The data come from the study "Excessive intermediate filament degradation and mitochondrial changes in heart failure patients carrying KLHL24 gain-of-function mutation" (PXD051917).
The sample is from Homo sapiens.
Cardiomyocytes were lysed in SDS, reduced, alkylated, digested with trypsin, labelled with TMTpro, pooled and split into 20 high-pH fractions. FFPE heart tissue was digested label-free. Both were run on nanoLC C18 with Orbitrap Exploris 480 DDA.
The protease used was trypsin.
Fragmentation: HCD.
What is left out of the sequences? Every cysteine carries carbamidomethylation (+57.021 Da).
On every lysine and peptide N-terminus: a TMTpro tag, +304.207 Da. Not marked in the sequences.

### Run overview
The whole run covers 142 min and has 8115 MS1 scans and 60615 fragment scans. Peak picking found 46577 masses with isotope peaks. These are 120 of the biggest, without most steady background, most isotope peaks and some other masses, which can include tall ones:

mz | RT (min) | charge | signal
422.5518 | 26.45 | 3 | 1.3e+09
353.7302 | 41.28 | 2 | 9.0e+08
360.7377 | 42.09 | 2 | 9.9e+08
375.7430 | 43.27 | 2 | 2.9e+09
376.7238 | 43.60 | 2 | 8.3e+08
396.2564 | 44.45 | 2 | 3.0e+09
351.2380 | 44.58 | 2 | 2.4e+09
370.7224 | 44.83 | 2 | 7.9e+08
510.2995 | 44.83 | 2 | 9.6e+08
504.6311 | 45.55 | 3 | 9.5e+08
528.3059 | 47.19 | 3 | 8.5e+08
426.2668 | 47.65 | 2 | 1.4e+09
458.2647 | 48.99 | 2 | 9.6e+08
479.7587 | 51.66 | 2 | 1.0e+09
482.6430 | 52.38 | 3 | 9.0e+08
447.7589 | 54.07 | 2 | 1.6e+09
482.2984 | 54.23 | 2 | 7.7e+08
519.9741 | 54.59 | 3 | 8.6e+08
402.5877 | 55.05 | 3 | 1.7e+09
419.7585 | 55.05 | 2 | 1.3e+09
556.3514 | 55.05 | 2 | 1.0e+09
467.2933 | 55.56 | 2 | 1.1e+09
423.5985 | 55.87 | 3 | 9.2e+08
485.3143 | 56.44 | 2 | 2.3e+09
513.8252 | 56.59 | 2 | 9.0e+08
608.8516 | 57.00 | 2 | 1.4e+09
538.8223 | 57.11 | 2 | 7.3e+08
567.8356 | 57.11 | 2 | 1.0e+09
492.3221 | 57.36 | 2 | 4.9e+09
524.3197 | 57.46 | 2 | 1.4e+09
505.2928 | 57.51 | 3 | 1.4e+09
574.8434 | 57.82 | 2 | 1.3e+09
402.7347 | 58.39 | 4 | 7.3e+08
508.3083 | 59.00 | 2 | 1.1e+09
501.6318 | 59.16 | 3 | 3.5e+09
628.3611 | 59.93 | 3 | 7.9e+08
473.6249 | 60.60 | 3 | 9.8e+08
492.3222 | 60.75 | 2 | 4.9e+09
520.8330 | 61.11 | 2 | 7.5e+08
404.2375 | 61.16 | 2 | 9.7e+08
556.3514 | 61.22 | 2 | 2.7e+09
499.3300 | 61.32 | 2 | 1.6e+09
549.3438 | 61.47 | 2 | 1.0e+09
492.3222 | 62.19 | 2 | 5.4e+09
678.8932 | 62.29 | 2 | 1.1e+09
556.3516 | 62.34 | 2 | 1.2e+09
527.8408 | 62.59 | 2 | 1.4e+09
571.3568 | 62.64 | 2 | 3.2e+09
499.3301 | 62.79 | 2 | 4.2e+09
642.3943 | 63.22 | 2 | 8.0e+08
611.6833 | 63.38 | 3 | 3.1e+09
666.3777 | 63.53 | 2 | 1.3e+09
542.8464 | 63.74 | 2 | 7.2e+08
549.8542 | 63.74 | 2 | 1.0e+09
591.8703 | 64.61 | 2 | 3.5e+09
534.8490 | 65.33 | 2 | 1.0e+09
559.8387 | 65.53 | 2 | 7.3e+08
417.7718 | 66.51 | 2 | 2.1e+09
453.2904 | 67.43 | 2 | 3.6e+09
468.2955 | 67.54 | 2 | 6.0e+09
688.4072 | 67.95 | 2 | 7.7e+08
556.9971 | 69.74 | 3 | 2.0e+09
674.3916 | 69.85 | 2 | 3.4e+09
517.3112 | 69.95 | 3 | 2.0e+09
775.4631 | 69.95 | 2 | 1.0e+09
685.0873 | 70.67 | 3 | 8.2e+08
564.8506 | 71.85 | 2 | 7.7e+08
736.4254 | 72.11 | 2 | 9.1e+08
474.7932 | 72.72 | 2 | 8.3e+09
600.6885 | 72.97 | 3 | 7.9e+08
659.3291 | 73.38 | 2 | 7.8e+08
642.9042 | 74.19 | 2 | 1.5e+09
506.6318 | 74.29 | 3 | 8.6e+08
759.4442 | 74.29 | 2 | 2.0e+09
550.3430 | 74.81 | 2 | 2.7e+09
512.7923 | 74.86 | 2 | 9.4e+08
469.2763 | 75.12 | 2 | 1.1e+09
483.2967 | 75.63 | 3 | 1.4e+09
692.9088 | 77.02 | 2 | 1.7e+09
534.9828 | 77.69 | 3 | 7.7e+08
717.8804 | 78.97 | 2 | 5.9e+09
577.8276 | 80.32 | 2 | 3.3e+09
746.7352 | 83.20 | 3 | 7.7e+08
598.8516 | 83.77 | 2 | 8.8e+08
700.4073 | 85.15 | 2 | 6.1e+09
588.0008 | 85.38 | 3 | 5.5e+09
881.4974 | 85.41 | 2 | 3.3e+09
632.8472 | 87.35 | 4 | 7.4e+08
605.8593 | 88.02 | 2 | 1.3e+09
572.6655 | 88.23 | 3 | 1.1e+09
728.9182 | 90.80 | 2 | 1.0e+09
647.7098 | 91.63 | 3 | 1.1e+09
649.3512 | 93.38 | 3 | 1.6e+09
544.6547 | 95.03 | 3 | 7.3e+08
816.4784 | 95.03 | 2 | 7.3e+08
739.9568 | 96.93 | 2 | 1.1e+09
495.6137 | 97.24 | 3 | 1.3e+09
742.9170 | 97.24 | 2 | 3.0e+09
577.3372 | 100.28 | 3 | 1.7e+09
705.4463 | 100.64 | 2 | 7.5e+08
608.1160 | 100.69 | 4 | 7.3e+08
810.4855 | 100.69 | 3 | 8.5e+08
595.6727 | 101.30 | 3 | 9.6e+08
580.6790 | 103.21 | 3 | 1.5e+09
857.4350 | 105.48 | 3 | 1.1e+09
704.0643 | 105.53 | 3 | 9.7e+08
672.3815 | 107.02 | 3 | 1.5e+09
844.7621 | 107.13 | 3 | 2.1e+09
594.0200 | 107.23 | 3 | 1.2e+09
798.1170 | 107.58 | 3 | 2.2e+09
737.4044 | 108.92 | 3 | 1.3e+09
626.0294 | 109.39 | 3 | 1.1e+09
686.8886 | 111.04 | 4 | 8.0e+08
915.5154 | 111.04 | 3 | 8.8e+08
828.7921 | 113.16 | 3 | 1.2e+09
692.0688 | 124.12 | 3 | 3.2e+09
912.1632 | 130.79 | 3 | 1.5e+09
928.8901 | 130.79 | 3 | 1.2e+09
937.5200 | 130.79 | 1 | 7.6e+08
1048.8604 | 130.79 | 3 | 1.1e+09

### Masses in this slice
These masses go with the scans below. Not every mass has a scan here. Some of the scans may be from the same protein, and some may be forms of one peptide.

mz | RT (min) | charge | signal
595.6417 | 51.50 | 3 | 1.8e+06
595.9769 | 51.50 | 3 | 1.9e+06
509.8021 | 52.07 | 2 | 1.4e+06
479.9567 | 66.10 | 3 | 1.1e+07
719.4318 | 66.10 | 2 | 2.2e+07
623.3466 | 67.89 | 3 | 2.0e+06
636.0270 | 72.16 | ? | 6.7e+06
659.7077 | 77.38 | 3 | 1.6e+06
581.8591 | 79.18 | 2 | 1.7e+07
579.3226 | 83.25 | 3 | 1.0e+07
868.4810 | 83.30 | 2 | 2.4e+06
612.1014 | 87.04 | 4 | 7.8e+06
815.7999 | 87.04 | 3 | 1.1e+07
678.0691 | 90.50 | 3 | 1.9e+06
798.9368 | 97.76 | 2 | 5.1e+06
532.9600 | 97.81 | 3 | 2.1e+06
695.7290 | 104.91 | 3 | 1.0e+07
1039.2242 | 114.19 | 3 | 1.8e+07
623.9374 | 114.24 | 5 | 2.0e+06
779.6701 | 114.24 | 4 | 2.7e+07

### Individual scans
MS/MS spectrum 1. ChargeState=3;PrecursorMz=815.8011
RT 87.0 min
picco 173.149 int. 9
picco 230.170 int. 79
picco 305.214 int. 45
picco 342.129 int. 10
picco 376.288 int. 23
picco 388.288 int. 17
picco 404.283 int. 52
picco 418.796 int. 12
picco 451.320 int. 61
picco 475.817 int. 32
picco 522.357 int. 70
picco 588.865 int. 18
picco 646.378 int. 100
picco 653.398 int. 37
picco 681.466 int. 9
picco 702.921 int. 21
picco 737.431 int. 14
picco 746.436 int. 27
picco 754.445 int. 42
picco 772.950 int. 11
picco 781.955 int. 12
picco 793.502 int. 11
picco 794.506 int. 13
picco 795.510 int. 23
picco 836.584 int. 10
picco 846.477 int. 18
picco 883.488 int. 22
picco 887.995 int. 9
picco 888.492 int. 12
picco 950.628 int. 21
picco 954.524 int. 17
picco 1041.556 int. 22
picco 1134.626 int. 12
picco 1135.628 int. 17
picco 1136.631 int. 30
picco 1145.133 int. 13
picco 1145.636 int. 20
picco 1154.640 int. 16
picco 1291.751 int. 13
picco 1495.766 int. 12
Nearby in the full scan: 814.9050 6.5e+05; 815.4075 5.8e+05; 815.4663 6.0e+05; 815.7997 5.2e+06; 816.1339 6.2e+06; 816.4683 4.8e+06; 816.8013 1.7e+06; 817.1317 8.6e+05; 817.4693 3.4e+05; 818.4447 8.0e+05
Proposed peptides:
1. VKNPEDLSAETMAK, 99%
From: Protein phosphatase methylesterase 1 (PPME1, Q9Y570)
Marked peaks:
305.214	intact tag
342.129	PED internal
376.288	a1+
404.283	b1+
418.796	b2++
451.320	y1+
475.817	b3++
522.357	y2+
588.865	b5++
646.378	b6++
653.398	y3+
702.921	b7++
746.436	b8++
754.445	y4+
772.950	b9-H2O++
781.955	b9++
836.584	b2+
846.477	b10++
883.488	y5+
887.995	b11-H2O++
888.492	b11-NH3++
950.628	b3+
954.524	y6+
1041.556	y7+
1136.631	y8-H2O+
1154.640	y8+
1291.751	b6+
1495.766	y11+

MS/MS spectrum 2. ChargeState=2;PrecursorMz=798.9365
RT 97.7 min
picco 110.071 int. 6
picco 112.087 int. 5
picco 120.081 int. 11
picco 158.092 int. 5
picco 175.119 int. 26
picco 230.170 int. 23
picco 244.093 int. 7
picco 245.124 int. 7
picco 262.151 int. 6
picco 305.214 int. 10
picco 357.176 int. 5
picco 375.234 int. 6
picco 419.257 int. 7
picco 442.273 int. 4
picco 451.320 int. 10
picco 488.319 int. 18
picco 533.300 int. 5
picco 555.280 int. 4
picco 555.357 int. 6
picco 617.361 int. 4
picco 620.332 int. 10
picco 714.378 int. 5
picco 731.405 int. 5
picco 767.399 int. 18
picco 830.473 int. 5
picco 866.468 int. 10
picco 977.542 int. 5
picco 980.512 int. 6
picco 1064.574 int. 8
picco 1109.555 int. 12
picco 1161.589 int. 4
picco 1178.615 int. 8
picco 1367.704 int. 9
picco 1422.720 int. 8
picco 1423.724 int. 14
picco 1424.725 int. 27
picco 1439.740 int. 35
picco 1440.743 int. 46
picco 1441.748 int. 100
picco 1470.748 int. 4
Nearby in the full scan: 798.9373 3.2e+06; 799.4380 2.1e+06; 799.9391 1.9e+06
Proposed peptides:
1. NNSFVNEIISR, 99%
From: DNA mismatch repair protein Msh2 (MSH2, P43246)
Marked peaks:
112.087	imm R-NH3
120.081	imm F
158.092	y1-NH3+
175.119	y1+
245.124	y2-NH3+
262.151	y2+
305.214	intact tag
357.176	NEI internal
375.234	y3+
419.257	b1+
488.319	y4+
533.300	b2+
617.361	y5+
620.332	b3+
714.378	y6-NH3+
731.405	y6+
767.399	b4+
830.473	y7+
866.468	b5+
977.542	y8+
980.512	b6+
1064.574	y9+
1109.555	b7+
1161.589	y10-NH3+
1178.615	y10+

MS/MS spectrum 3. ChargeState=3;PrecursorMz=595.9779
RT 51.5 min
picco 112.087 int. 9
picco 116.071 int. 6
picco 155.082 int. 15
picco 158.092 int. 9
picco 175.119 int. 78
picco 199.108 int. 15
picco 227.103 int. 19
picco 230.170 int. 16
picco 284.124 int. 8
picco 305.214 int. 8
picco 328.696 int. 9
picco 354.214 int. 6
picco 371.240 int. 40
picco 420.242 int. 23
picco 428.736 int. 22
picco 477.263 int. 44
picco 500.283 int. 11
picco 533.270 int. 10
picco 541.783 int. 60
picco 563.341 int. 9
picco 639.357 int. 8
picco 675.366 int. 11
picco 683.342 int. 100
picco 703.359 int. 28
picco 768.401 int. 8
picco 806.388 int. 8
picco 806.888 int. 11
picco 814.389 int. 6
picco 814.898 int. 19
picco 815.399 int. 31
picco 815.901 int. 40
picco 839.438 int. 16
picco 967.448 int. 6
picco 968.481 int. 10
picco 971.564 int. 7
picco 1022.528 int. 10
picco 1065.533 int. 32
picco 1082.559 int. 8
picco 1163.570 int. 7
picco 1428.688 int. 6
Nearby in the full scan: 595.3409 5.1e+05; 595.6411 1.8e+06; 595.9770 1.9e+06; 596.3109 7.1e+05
Proposed peptides:
1. DGPEPEAEREPVR picked at isotope +1, 99%
From: Coiled-coil domain-containing protein 102A (CCDC102A, Q96A19)
Marked peaks:
112.087	imm R-NH3
155.082	GP internal
158.092	y1-NH3+
175.119	y1+
199.108	PE-CO internal
227.103	PE internal
284.124	GPE internal
305.214	intact tag
328.696	y5++
354.214	y3-NH3+
371.240	y3+
420.242	b1+
428.736	y7++
477.263	b2+
500.283	y4+
533.270	y9-NH3++
541.783	y9++
639.357	y5-NH3+
675.366	a4+
683.342	y12++
703.359	b4+
768.401	y6-NH3+
839.438	y7-NH3+
968.481	y8-NH3+
1065.533	y9-NH3+
1082.559	y9+

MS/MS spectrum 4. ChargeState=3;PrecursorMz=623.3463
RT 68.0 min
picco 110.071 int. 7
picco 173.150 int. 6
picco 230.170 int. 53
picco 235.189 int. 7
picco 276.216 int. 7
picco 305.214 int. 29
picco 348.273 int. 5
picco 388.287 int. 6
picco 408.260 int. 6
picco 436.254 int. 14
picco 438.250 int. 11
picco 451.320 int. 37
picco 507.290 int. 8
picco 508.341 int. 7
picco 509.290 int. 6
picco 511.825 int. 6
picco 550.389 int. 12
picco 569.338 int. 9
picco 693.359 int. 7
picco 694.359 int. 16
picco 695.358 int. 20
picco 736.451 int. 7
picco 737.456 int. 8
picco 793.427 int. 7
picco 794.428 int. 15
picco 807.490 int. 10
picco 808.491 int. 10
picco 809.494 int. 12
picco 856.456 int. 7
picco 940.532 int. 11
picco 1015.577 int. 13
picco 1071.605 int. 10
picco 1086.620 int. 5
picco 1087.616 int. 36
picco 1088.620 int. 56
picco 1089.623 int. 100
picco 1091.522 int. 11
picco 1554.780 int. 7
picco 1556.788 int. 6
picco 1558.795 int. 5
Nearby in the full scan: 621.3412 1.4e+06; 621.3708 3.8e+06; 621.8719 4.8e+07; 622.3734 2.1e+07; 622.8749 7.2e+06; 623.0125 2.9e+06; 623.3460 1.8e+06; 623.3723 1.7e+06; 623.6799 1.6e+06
Proposed peptides: unidentified

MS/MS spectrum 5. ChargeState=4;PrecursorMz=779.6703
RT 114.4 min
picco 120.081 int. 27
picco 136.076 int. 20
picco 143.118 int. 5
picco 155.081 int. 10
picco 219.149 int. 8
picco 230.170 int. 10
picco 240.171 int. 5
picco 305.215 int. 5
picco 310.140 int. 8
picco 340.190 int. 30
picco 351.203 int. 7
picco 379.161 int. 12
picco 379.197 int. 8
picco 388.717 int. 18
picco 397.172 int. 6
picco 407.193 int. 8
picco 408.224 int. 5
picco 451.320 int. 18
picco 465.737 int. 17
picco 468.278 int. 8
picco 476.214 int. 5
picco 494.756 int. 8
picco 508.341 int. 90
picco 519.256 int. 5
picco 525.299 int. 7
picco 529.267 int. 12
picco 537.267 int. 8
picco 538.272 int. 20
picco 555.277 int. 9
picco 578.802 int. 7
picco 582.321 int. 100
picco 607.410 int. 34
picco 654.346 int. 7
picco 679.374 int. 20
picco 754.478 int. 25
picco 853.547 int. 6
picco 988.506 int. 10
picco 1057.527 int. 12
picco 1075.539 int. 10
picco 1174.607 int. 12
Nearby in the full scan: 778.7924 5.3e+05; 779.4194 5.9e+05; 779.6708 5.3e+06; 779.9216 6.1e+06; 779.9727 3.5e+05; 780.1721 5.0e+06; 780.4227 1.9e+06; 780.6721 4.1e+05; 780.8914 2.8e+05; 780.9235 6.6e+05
Proposed peptides:
1. YGGPPPDSVYSGVQPGIGTEVFVGK, 99%
From: Heterogeneous nuclear ribonucleoprotein R (HNRNPR, O43390)
Marked peaks:
120.081	imm F
136.076	imm Y
155.081	GP internal
305.215	intact tag
310.140	PPD internal
397.172	PPDS internal
407.193	PPPD internal
451.320	y1+
468.278	b1+
508.341	y2+
525.299	b2+
555.277	PGIGTE internal
582.321	b3+
607.410	y3+
679.374	b4+
754.478	y4+
853.547	y5+
988.506	b7+
1057.527	b8-H2O+
1075.539	b8+
1174.607	b9+

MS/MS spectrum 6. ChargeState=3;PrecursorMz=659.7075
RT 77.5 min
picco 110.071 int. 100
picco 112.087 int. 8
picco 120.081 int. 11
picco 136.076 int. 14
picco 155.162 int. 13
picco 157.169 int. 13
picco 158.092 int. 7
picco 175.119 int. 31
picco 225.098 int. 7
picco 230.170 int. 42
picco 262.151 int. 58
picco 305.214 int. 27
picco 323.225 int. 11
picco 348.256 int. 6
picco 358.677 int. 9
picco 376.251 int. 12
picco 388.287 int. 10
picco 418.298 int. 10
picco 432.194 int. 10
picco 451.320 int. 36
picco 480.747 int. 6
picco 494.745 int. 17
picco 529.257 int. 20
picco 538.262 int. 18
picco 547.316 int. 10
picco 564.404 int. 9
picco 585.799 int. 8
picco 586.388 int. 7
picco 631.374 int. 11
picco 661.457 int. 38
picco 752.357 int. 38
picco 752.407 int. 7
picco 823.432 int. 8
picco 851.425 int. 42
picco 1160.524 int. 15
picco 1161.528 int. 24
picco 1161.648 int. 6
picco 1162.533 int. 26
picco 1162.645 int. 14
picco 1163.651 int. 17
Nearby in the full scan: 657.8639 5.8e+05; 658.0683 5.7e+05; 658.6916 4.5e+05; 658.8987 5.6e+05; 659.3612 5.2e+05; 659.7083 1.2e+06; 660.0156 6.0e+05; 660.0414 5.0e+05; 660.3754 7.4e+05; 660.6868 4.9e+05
Proposed peptides:
1. CGTEVHSLQPLK, 99%
From: Peroxisome biogenesis factor 2 (PEX2, P28328)
Marked peaks:
110.071	imm H
225.098	HS internal
305.214	intact tag
451.320	y1+
494.745	b6++
529.257	b7-H2O++
538.262	b7++
564.404	y2+
585.799	b8-H2O++
661.457	y3+
752.357	b4+
823.432	a5+
851.425	b5+

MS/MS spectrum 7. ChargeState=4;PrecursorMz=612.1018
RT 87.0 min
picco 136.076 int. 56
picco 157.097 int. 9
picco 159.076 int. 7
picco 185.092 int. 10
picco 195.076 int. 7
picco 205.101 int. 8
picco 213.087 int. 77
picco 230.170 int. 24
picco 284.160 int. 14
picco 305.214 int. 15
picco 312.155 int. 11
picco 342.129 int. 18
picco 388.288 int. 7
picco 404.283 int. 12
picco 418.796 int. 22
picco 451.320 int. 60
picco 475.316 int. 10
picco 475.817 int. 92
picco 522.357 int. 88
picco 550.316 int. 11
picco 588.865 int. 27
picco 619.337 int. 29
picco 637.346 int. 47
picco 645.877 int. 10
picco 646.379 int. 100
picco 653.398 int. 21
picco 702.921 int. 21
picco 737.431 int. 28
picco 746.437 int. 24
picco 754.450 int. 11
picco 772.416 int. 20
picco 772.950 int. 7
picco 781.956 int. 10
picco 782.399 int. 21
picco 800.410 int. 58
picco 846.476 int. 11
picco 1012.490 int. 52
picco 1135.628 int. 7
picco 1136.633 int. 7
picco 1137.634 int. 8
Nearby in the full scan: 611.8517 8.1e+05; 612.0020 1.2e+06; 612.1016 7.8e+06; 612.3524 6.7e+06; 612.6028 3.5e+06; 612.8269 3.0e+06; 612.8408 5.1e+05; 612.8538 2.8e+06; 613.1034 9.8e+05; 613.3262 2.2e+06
The same neutral mass as scan 1, at another charge and at about the same time. The peaks in common include scan 1's b7++, b8++, b9++, b10++, y1+, y2+, y3+ and y4+.
Proposed peptides:
1. VKNPEDLSAETMAK, 99%
From: Protein phosphatase methylesterase 1 (PPME1, Q9Y570)
Marked peaks:
159.076	SA internal
305.214	intact tag
342.129	PED internal
404.283	b1+
418.796	b2++
451.320	y1+
475.817	b3++
522.357	y2+
588.865	b5++
646.379	b6++
653.398	y3+
702.921	b7++
746.437	b8++
754.450	y4+
772.950	b9-H2O++
781.956	b9++
846.476	b10++
1136.633	y8-H2O+
1137.634	y8-H2O+ isotope

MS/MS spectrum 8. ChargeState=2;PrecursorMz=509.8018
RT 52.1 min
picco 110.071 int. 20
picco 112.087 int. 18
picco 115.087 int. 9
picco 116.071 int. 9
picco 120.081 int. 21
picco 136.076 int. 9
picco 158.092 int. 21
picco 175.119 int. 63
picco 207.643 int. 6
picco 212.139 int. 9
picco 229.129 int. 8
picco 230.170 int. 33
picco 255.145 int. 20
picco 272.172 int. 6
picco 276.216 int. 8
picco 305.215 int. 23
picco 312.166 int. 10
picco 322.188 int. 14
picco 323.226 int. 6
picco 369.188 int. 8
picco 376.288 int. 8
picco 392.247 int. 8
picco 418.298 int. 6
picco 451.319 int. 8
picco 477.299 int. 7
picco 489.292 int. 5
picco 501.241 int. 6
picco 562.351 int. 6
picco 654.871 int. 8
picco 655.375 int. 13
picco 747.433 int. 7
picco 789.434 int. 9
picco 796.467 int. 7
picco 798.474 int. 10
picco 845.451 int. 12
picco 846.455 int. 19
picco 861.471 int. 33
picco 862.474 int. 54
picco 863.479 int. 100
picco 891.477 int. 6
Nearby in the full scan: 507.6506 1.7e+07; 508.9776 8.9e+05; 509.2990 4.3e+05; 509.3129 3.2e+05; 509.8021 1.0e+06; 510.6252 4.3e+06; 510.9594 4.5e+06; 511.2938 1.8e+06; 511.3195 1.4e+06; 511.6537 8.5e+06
Proposed peptides:
1. SLGAGGPR, 99%
From: Coiled-coil domain-containing protein 102A (CCDC102A, Q96A19)
Marked peaks:
112.087	imm R-NH3
158.092	y1-NH3+
175.119	y1+
229.129	y5++
255.145	y2-NH3+
272.172	y2+
305.215	intact tag
312.166	y3-NH3+
369.188	y4-NH3+
392.247	b1+
562.351	b3+
747.433	b6+

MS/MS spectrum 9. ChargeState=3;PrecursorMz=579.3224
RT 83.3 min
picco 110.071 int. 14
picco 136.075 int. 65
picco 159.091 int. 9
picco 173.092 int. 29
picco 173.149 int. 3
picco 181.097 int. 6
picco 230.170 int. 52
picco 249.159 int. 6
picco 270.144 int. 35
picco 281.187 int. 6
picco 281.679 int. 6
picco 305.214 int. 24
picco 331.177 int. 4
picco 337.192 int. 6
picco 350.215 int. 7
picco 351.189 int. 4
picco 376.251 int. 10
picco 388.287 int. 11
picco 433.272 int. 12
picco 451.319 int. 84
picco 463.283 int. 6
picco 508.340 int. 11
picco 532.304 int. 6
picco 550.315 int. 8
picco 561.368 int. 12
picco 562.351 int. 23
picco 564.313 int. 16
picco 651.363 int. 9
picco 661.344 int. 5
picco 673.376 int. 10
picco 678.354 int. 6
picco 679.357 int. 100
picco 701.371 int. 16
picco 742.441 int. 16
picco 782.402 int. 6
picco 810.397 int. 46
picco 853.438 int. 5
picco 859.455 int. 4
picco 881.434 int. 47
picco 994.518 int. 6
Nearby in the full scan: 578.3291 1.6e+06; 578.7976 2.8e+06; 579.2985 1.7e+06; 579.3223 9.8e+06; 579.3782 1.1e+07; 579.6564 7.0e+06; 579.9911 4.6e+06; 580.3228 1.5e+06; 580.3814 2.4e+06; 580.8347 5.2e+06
Proposed peptides:
1. ASSEMALYQK, 99%
From: Mitochondrial inner membrane protein OXA1L (OXA1L, Q15070)
Marked peaks:
136.075	imm Y
281.679	y2-NH3++
305.214	intact tag
376.251	b1+
451.319	y1+
463.283	b2+
532.304	b3-H2O+
550.315	b3+
561.368	y2-H2O+
562.351	y2-NH3+
651.363	a4+
661.344	b4-H2O+
679.357	b4+
742.441	y3+
782.402	a5+
810.397	b5+
853.438	a6+
881.434	b6+
994.518	b7+

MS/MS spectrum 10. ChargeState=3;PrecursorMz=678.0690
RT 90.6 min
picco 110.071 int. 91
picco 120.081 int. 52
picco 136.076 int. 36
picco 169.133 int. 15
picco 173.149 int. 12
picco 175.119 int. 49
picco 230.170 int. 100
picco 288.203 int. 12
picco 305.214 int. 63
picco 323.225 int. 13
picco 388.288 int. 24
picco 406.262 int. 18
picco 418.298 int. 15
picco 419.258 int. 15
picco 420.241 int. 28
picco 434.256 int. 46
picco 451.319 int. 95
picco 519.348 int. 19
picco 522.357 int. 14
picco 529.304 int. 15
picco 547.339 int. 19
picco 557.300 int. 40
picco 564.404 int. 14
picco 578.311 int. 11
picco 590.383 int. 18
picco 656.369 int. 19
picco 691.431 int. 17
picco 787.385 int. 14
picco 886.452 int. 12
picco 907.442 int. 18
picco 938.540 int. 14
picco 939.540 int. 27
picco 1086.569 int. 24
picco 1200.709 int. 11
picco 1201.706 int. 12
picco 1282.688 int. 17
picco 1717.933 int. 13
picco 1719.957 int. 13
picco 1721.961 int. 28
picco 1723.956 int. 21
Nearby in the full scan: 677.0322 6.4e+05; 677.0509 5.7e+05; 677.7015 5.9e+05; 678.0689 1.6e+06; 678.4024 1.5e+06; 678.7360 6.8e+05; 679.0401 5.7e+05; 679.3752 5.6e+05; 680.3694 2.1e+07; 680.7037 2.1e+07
Proposed peptides:
1. EIMNDLEKK, 98%
From: DNA mismatch repair protein Msh2 (MSH2, P43246)
Marked peaks:
305.214	intact tag
406.262	a1+
434.256	b1+
451.319	y1+
519.348	a2+
547.339	b2+
907.442	b5+

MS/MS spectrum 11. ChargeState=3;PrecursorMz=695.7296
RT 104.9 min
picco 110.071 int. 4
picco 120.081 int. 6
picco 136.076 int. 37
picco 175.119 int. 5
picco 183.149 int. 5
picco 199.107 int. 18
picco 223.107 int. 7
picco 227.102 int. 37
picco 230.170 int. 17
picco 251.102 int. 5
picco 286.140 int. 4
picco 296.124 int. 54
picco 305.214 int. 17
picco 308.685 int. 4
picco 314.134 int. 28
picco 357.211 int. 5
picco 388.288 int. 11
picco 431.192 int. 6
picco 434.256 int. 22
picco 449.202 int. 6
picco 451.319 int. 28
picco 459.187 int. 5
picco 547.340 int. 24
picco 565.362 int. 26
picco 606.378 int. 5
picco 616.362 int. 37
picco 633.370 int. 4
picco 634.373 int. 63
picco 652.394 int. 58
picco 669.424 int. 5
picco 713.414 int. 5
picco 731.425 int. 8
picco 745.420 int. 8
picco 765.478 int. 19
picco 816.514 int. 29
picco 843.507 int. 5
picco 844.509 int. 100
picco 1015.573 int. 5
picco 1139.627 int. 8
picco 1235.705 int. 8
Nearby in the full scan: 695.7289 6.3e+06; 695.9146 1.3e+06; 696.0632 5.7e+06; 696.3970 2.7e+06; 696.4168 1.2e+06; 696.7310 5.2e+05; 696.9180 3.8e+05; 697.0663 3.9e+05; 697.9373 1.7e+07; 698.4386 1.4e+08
Proposed peptides:
1. ELSPLPESYLSNK, 99%
From: Acyl-coenzyme A diphosphatase FITM2 (FITM2, Q8N6M3)
Marked peaks:
136.076	imm Y
199.107	PE-CO internal
223.107	SY-CO internal
227.102	PE internal
251.102	SY internal
296.124	PES-H2O internal
305.214	intact tag
314.134	PES internal
434.256	b1+
451.319	y1+
547.340	b2+
565.362	y2+
606.378	a3+
616.362	b3-H2O+
634.373	b3+
652.394	y3+
713.414	b4-H2O+
731.425	b4+
765.478	y4+
816.514	a5+
844.509	b5+
1015.573	y6+
1139.627	b8-H2O+

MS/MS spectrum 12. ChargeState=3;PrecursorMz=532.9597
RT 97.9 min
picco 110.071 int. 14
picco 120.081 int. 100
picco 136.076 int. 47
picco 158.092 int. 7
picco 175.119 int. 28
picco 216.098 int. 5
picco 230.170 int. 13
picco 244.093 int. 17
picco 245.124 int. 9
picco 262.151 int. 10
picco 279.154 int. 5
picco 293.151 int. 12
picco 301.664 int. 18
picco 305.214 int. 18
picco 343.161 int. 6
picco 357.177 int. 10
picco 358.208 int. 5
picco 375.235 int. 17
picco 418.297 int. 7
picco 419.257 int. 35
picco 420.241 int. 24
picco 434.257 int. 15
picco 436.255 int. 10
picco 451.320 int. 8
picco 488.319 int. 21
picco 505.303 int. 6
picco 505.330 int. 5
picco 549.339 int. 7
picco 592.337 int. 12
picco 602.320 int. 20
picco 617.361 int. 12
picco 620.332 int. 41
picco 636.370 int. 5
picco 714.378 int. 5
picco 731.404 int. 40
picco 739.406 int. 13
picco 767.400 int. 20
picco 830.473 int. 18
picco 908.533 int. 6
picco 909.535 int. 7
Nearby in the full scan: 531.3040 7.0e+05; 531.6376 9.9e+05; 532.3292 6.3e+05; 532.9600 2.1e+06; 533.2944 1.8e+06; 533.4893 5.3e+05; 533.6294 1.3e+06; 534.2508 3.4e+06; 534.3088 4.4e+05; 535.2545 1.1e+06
Same neutral mass as scan 2, at another charge and at about the same time. The peaks in common include scan 2's b4+, y1+, y2+, y3+, y4+, y5+, y6+ and y7+.
Proposed peptides:
1. NNSFVNEIISR, 99%
From: DNA mismatch repair protein Msh2 (MSH2, P43246)
Marked peaks:
120.081	imm F
158.092	y1-NH3+
175.119	y1+
216.098	NE-CO internal
244.093	NE internal
245.124	y2-NH3+
262.151	y2+
305.214	intact tag
343.161	VNE internal
357.177	NEI internal
358.208	y3-NH3+
375.235	y3+
419.257	b1+
488.319	y4+
505.303	a2+
592.337	a3+
602.320	b3-H2O+
617.361	y5+
620.332	b3+
714.378	y6-NH3+
731.404	y6+
739.406	a4+
767.400	b4+
830.473	y7+

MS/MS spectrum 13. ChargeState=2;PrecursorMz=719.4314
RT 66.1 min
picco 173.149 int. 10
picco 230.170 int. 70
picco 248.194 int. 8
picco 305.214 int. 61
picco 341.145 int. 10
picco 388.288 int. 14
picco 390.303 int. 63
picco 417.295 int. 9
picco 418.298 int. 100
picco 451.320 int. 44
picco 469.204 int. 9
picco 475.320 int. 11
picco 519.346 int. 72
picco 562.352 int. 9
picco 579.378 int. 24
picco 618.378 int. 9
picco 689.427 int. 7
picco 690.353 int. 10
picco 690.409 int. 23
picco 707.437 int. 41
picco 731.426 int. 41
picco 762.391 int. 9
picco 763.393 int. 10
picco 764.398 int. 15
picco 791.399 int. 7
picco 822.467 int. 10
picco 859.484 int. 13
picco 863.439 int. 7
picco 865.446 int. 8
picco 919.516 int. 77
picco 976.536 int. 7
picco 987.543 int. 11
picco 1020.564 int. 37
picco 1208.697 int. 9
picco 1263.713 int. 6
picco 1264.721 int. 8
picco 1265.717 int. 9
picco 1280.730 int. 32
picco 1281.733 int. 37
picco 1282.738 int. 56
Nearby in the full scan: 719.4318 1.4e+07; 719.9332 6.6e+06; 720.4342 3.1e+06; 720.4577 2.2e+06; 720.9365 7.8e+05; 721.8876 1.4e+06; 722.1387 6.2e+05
Proposed peptides:
1. ITPDQQK, 99%
From: Ras-related protein Rab-8A (RAB8A, P61006)
Marked peaks:
305.214	intact tag
341.145	PDQ internal
390.303	a1+
418.298	b1+
451.320	y1+
469.204	PDQQ internal
519.346	b2+
562.352	y2-NH3+
579.378	y2+
689.427	y3-H2O+
690.409	y3-NH3+
707.437	y3+
731.426	b4+
822.467	y4+
859.484	b5+
919.516	y5+
987.543	b6+
1020.564	y6+

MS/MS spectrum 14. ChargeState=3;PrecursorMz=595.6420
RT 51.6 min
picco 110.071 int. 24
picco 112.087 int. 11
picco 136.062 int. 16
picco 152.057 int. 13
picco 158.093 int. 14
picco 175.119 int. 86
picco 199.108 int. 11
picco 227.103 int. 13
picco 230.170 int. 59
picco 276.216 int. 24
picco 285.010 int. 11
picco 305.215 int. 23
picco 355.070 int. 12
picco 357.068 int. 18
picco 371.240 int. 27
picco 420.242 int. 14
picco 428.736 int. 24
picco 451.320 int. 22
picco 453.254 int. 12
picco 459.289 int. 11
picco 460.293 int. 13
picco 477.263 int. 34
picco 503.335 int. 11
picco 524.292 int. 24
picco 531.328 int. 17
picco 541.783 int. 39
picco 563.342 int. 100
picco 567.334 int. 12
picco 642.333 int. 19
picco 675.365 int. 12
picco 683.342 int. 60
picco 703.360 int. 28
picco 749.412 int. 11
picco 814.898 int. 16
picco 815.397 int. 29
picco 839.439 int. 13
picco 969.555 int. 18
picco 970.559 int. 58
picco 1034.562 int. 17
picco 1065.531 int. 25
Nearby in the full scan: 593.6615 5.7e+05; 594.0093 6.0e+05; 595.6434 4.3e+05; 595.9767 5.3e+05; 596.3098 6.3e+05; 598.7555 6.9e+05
Proposed peptides:
1. DGPEPEAEREPVR, 99%
From: Coiled-coil domain-containing protein 102A (CCDC102A, Q96A19)
Marked peaks:
112.087	imm R-NH3
158.093	y1-NH3+
175.119	y1+
305.215	intact tag
371.240	y3+
420.242	b1+
428.736	y7++
477.263	b2+
541.783	y9++
675.365	a4+
683.342	y12++
703.360	b4+
839.439	y7-NH3+
1065.531	y9-NH3+

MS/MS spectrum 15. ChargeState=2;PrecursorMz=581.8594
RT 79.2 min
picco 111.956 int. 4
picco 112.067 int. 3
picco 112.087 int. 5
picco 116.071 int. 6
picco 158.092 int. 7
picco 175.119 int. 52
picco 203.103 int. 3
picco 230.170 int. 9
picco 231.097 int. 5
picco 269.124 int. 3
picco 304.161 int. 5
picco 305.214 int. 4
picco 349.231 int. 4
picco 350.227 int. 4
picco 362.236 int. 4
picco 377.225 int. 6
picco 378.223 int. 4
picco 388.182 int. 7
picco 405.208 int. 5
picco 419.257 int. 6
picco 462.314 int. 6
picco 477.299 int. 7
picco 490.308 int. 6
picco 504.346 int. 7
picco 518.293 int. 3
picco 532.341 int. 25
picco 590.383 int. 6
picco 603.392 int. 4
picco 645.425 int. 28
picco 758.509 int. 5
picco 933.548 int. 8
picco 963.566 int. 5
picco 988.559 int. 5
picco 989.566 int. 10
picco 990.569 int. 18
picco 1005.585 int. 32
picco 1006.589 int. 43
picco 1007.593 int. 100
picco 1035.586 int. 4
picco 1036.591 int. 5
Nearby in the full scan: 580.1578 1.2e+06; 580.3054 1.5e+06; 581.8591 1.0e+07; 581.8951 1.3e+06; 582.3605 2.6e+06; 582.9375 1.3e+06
Proposed peptides:
1. GGILITER, 99%
From: DNA mismatch repair protein Msh2 (MSH2, P43246)
Marked peaks:
112.087	imm R-NH3
158.092	y1-NH3+
175.119	y1+
304.161	y2+
305.214	intact tag
362.236	b1+
388.182	y3-NH3+
405.208	y3+
419.257	b2+
504.346	a3+
518.293	y4+
532.341	b3+
645.425	b4+
758.509	b5+

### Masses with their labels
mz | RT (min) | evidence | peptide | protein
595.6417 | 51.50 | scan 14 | DGPEPEAEREPVR | CCDC102A
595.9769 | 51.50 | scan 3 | DGPEPEAEREPVR picked at isotope +1 | CCDC102A
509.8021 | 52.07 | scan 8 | SLGAGGPR | CCDC102A
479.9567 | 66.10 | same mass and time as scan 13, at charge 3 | ITPDQQK | RAB8A
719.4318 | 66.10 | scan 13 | ITPDQQK | RAB8A
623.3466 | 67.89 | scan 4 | unlabelled | -
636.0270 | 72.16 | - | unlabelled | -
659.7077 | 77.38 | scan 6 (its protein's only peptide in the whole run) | CGTEVHSLQPLK | PEX2 (rests on one peptide)
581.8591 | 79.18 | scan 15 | GGILITER | MSH2
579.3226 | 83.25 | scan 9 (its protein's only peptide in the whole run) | ASSEMALYQK | OXA1L (rests on one peptide)
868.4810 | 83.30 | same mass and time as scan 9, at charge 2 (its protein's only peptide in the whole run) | ASSEMALYQK | OXA1L (rests on one peptide)
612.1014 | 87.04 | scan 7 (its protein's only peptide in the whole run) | VKNPEDLSAETMAK | PPME1 (rests on one peptide)
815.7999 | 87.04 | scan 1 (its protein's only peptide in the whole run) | VKNPEDLSAETMAK | PPME1 (rests on one peptide)
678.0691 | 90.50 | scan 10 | EIMNDLEKK | MSH2
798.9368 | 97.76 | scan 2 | NNSFVNEIISR | MSH2
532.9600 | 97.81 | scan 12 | NNSFVNEIISR | MSH2
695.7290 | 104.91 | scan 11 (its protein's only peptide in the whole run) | ELSPLPESYLSNK | FITM2 (rests on one peptide)
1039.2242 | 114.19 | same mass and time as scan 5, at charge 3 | YGGPPPDSVYSGVQPGIGTEVFVGK | HNRNPR
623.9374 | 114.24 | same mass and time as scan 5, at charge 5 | YGGPPPDSVYSGVQPGIGTEVFVGK | HNRNPR
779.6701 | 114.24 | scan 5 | YGGPPPDSVYSGVQPGIGTEVFVGK | HNRNPR

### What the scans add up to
- Scans 2, 10, 12 and 15: 3 peptides of DNA mismatch repair protein Msh2 (MSH2, P43246). These scans cover residues 220-227, 483-491 and 919-929 of its 934 residues.
- Scans 3, 8 and 14: 2 peptides of Coiled-coil domain-containing protein 102A (CCDC102A, Q96A19). These scans cover residues 172-184 and 219-226 of its 550 residues.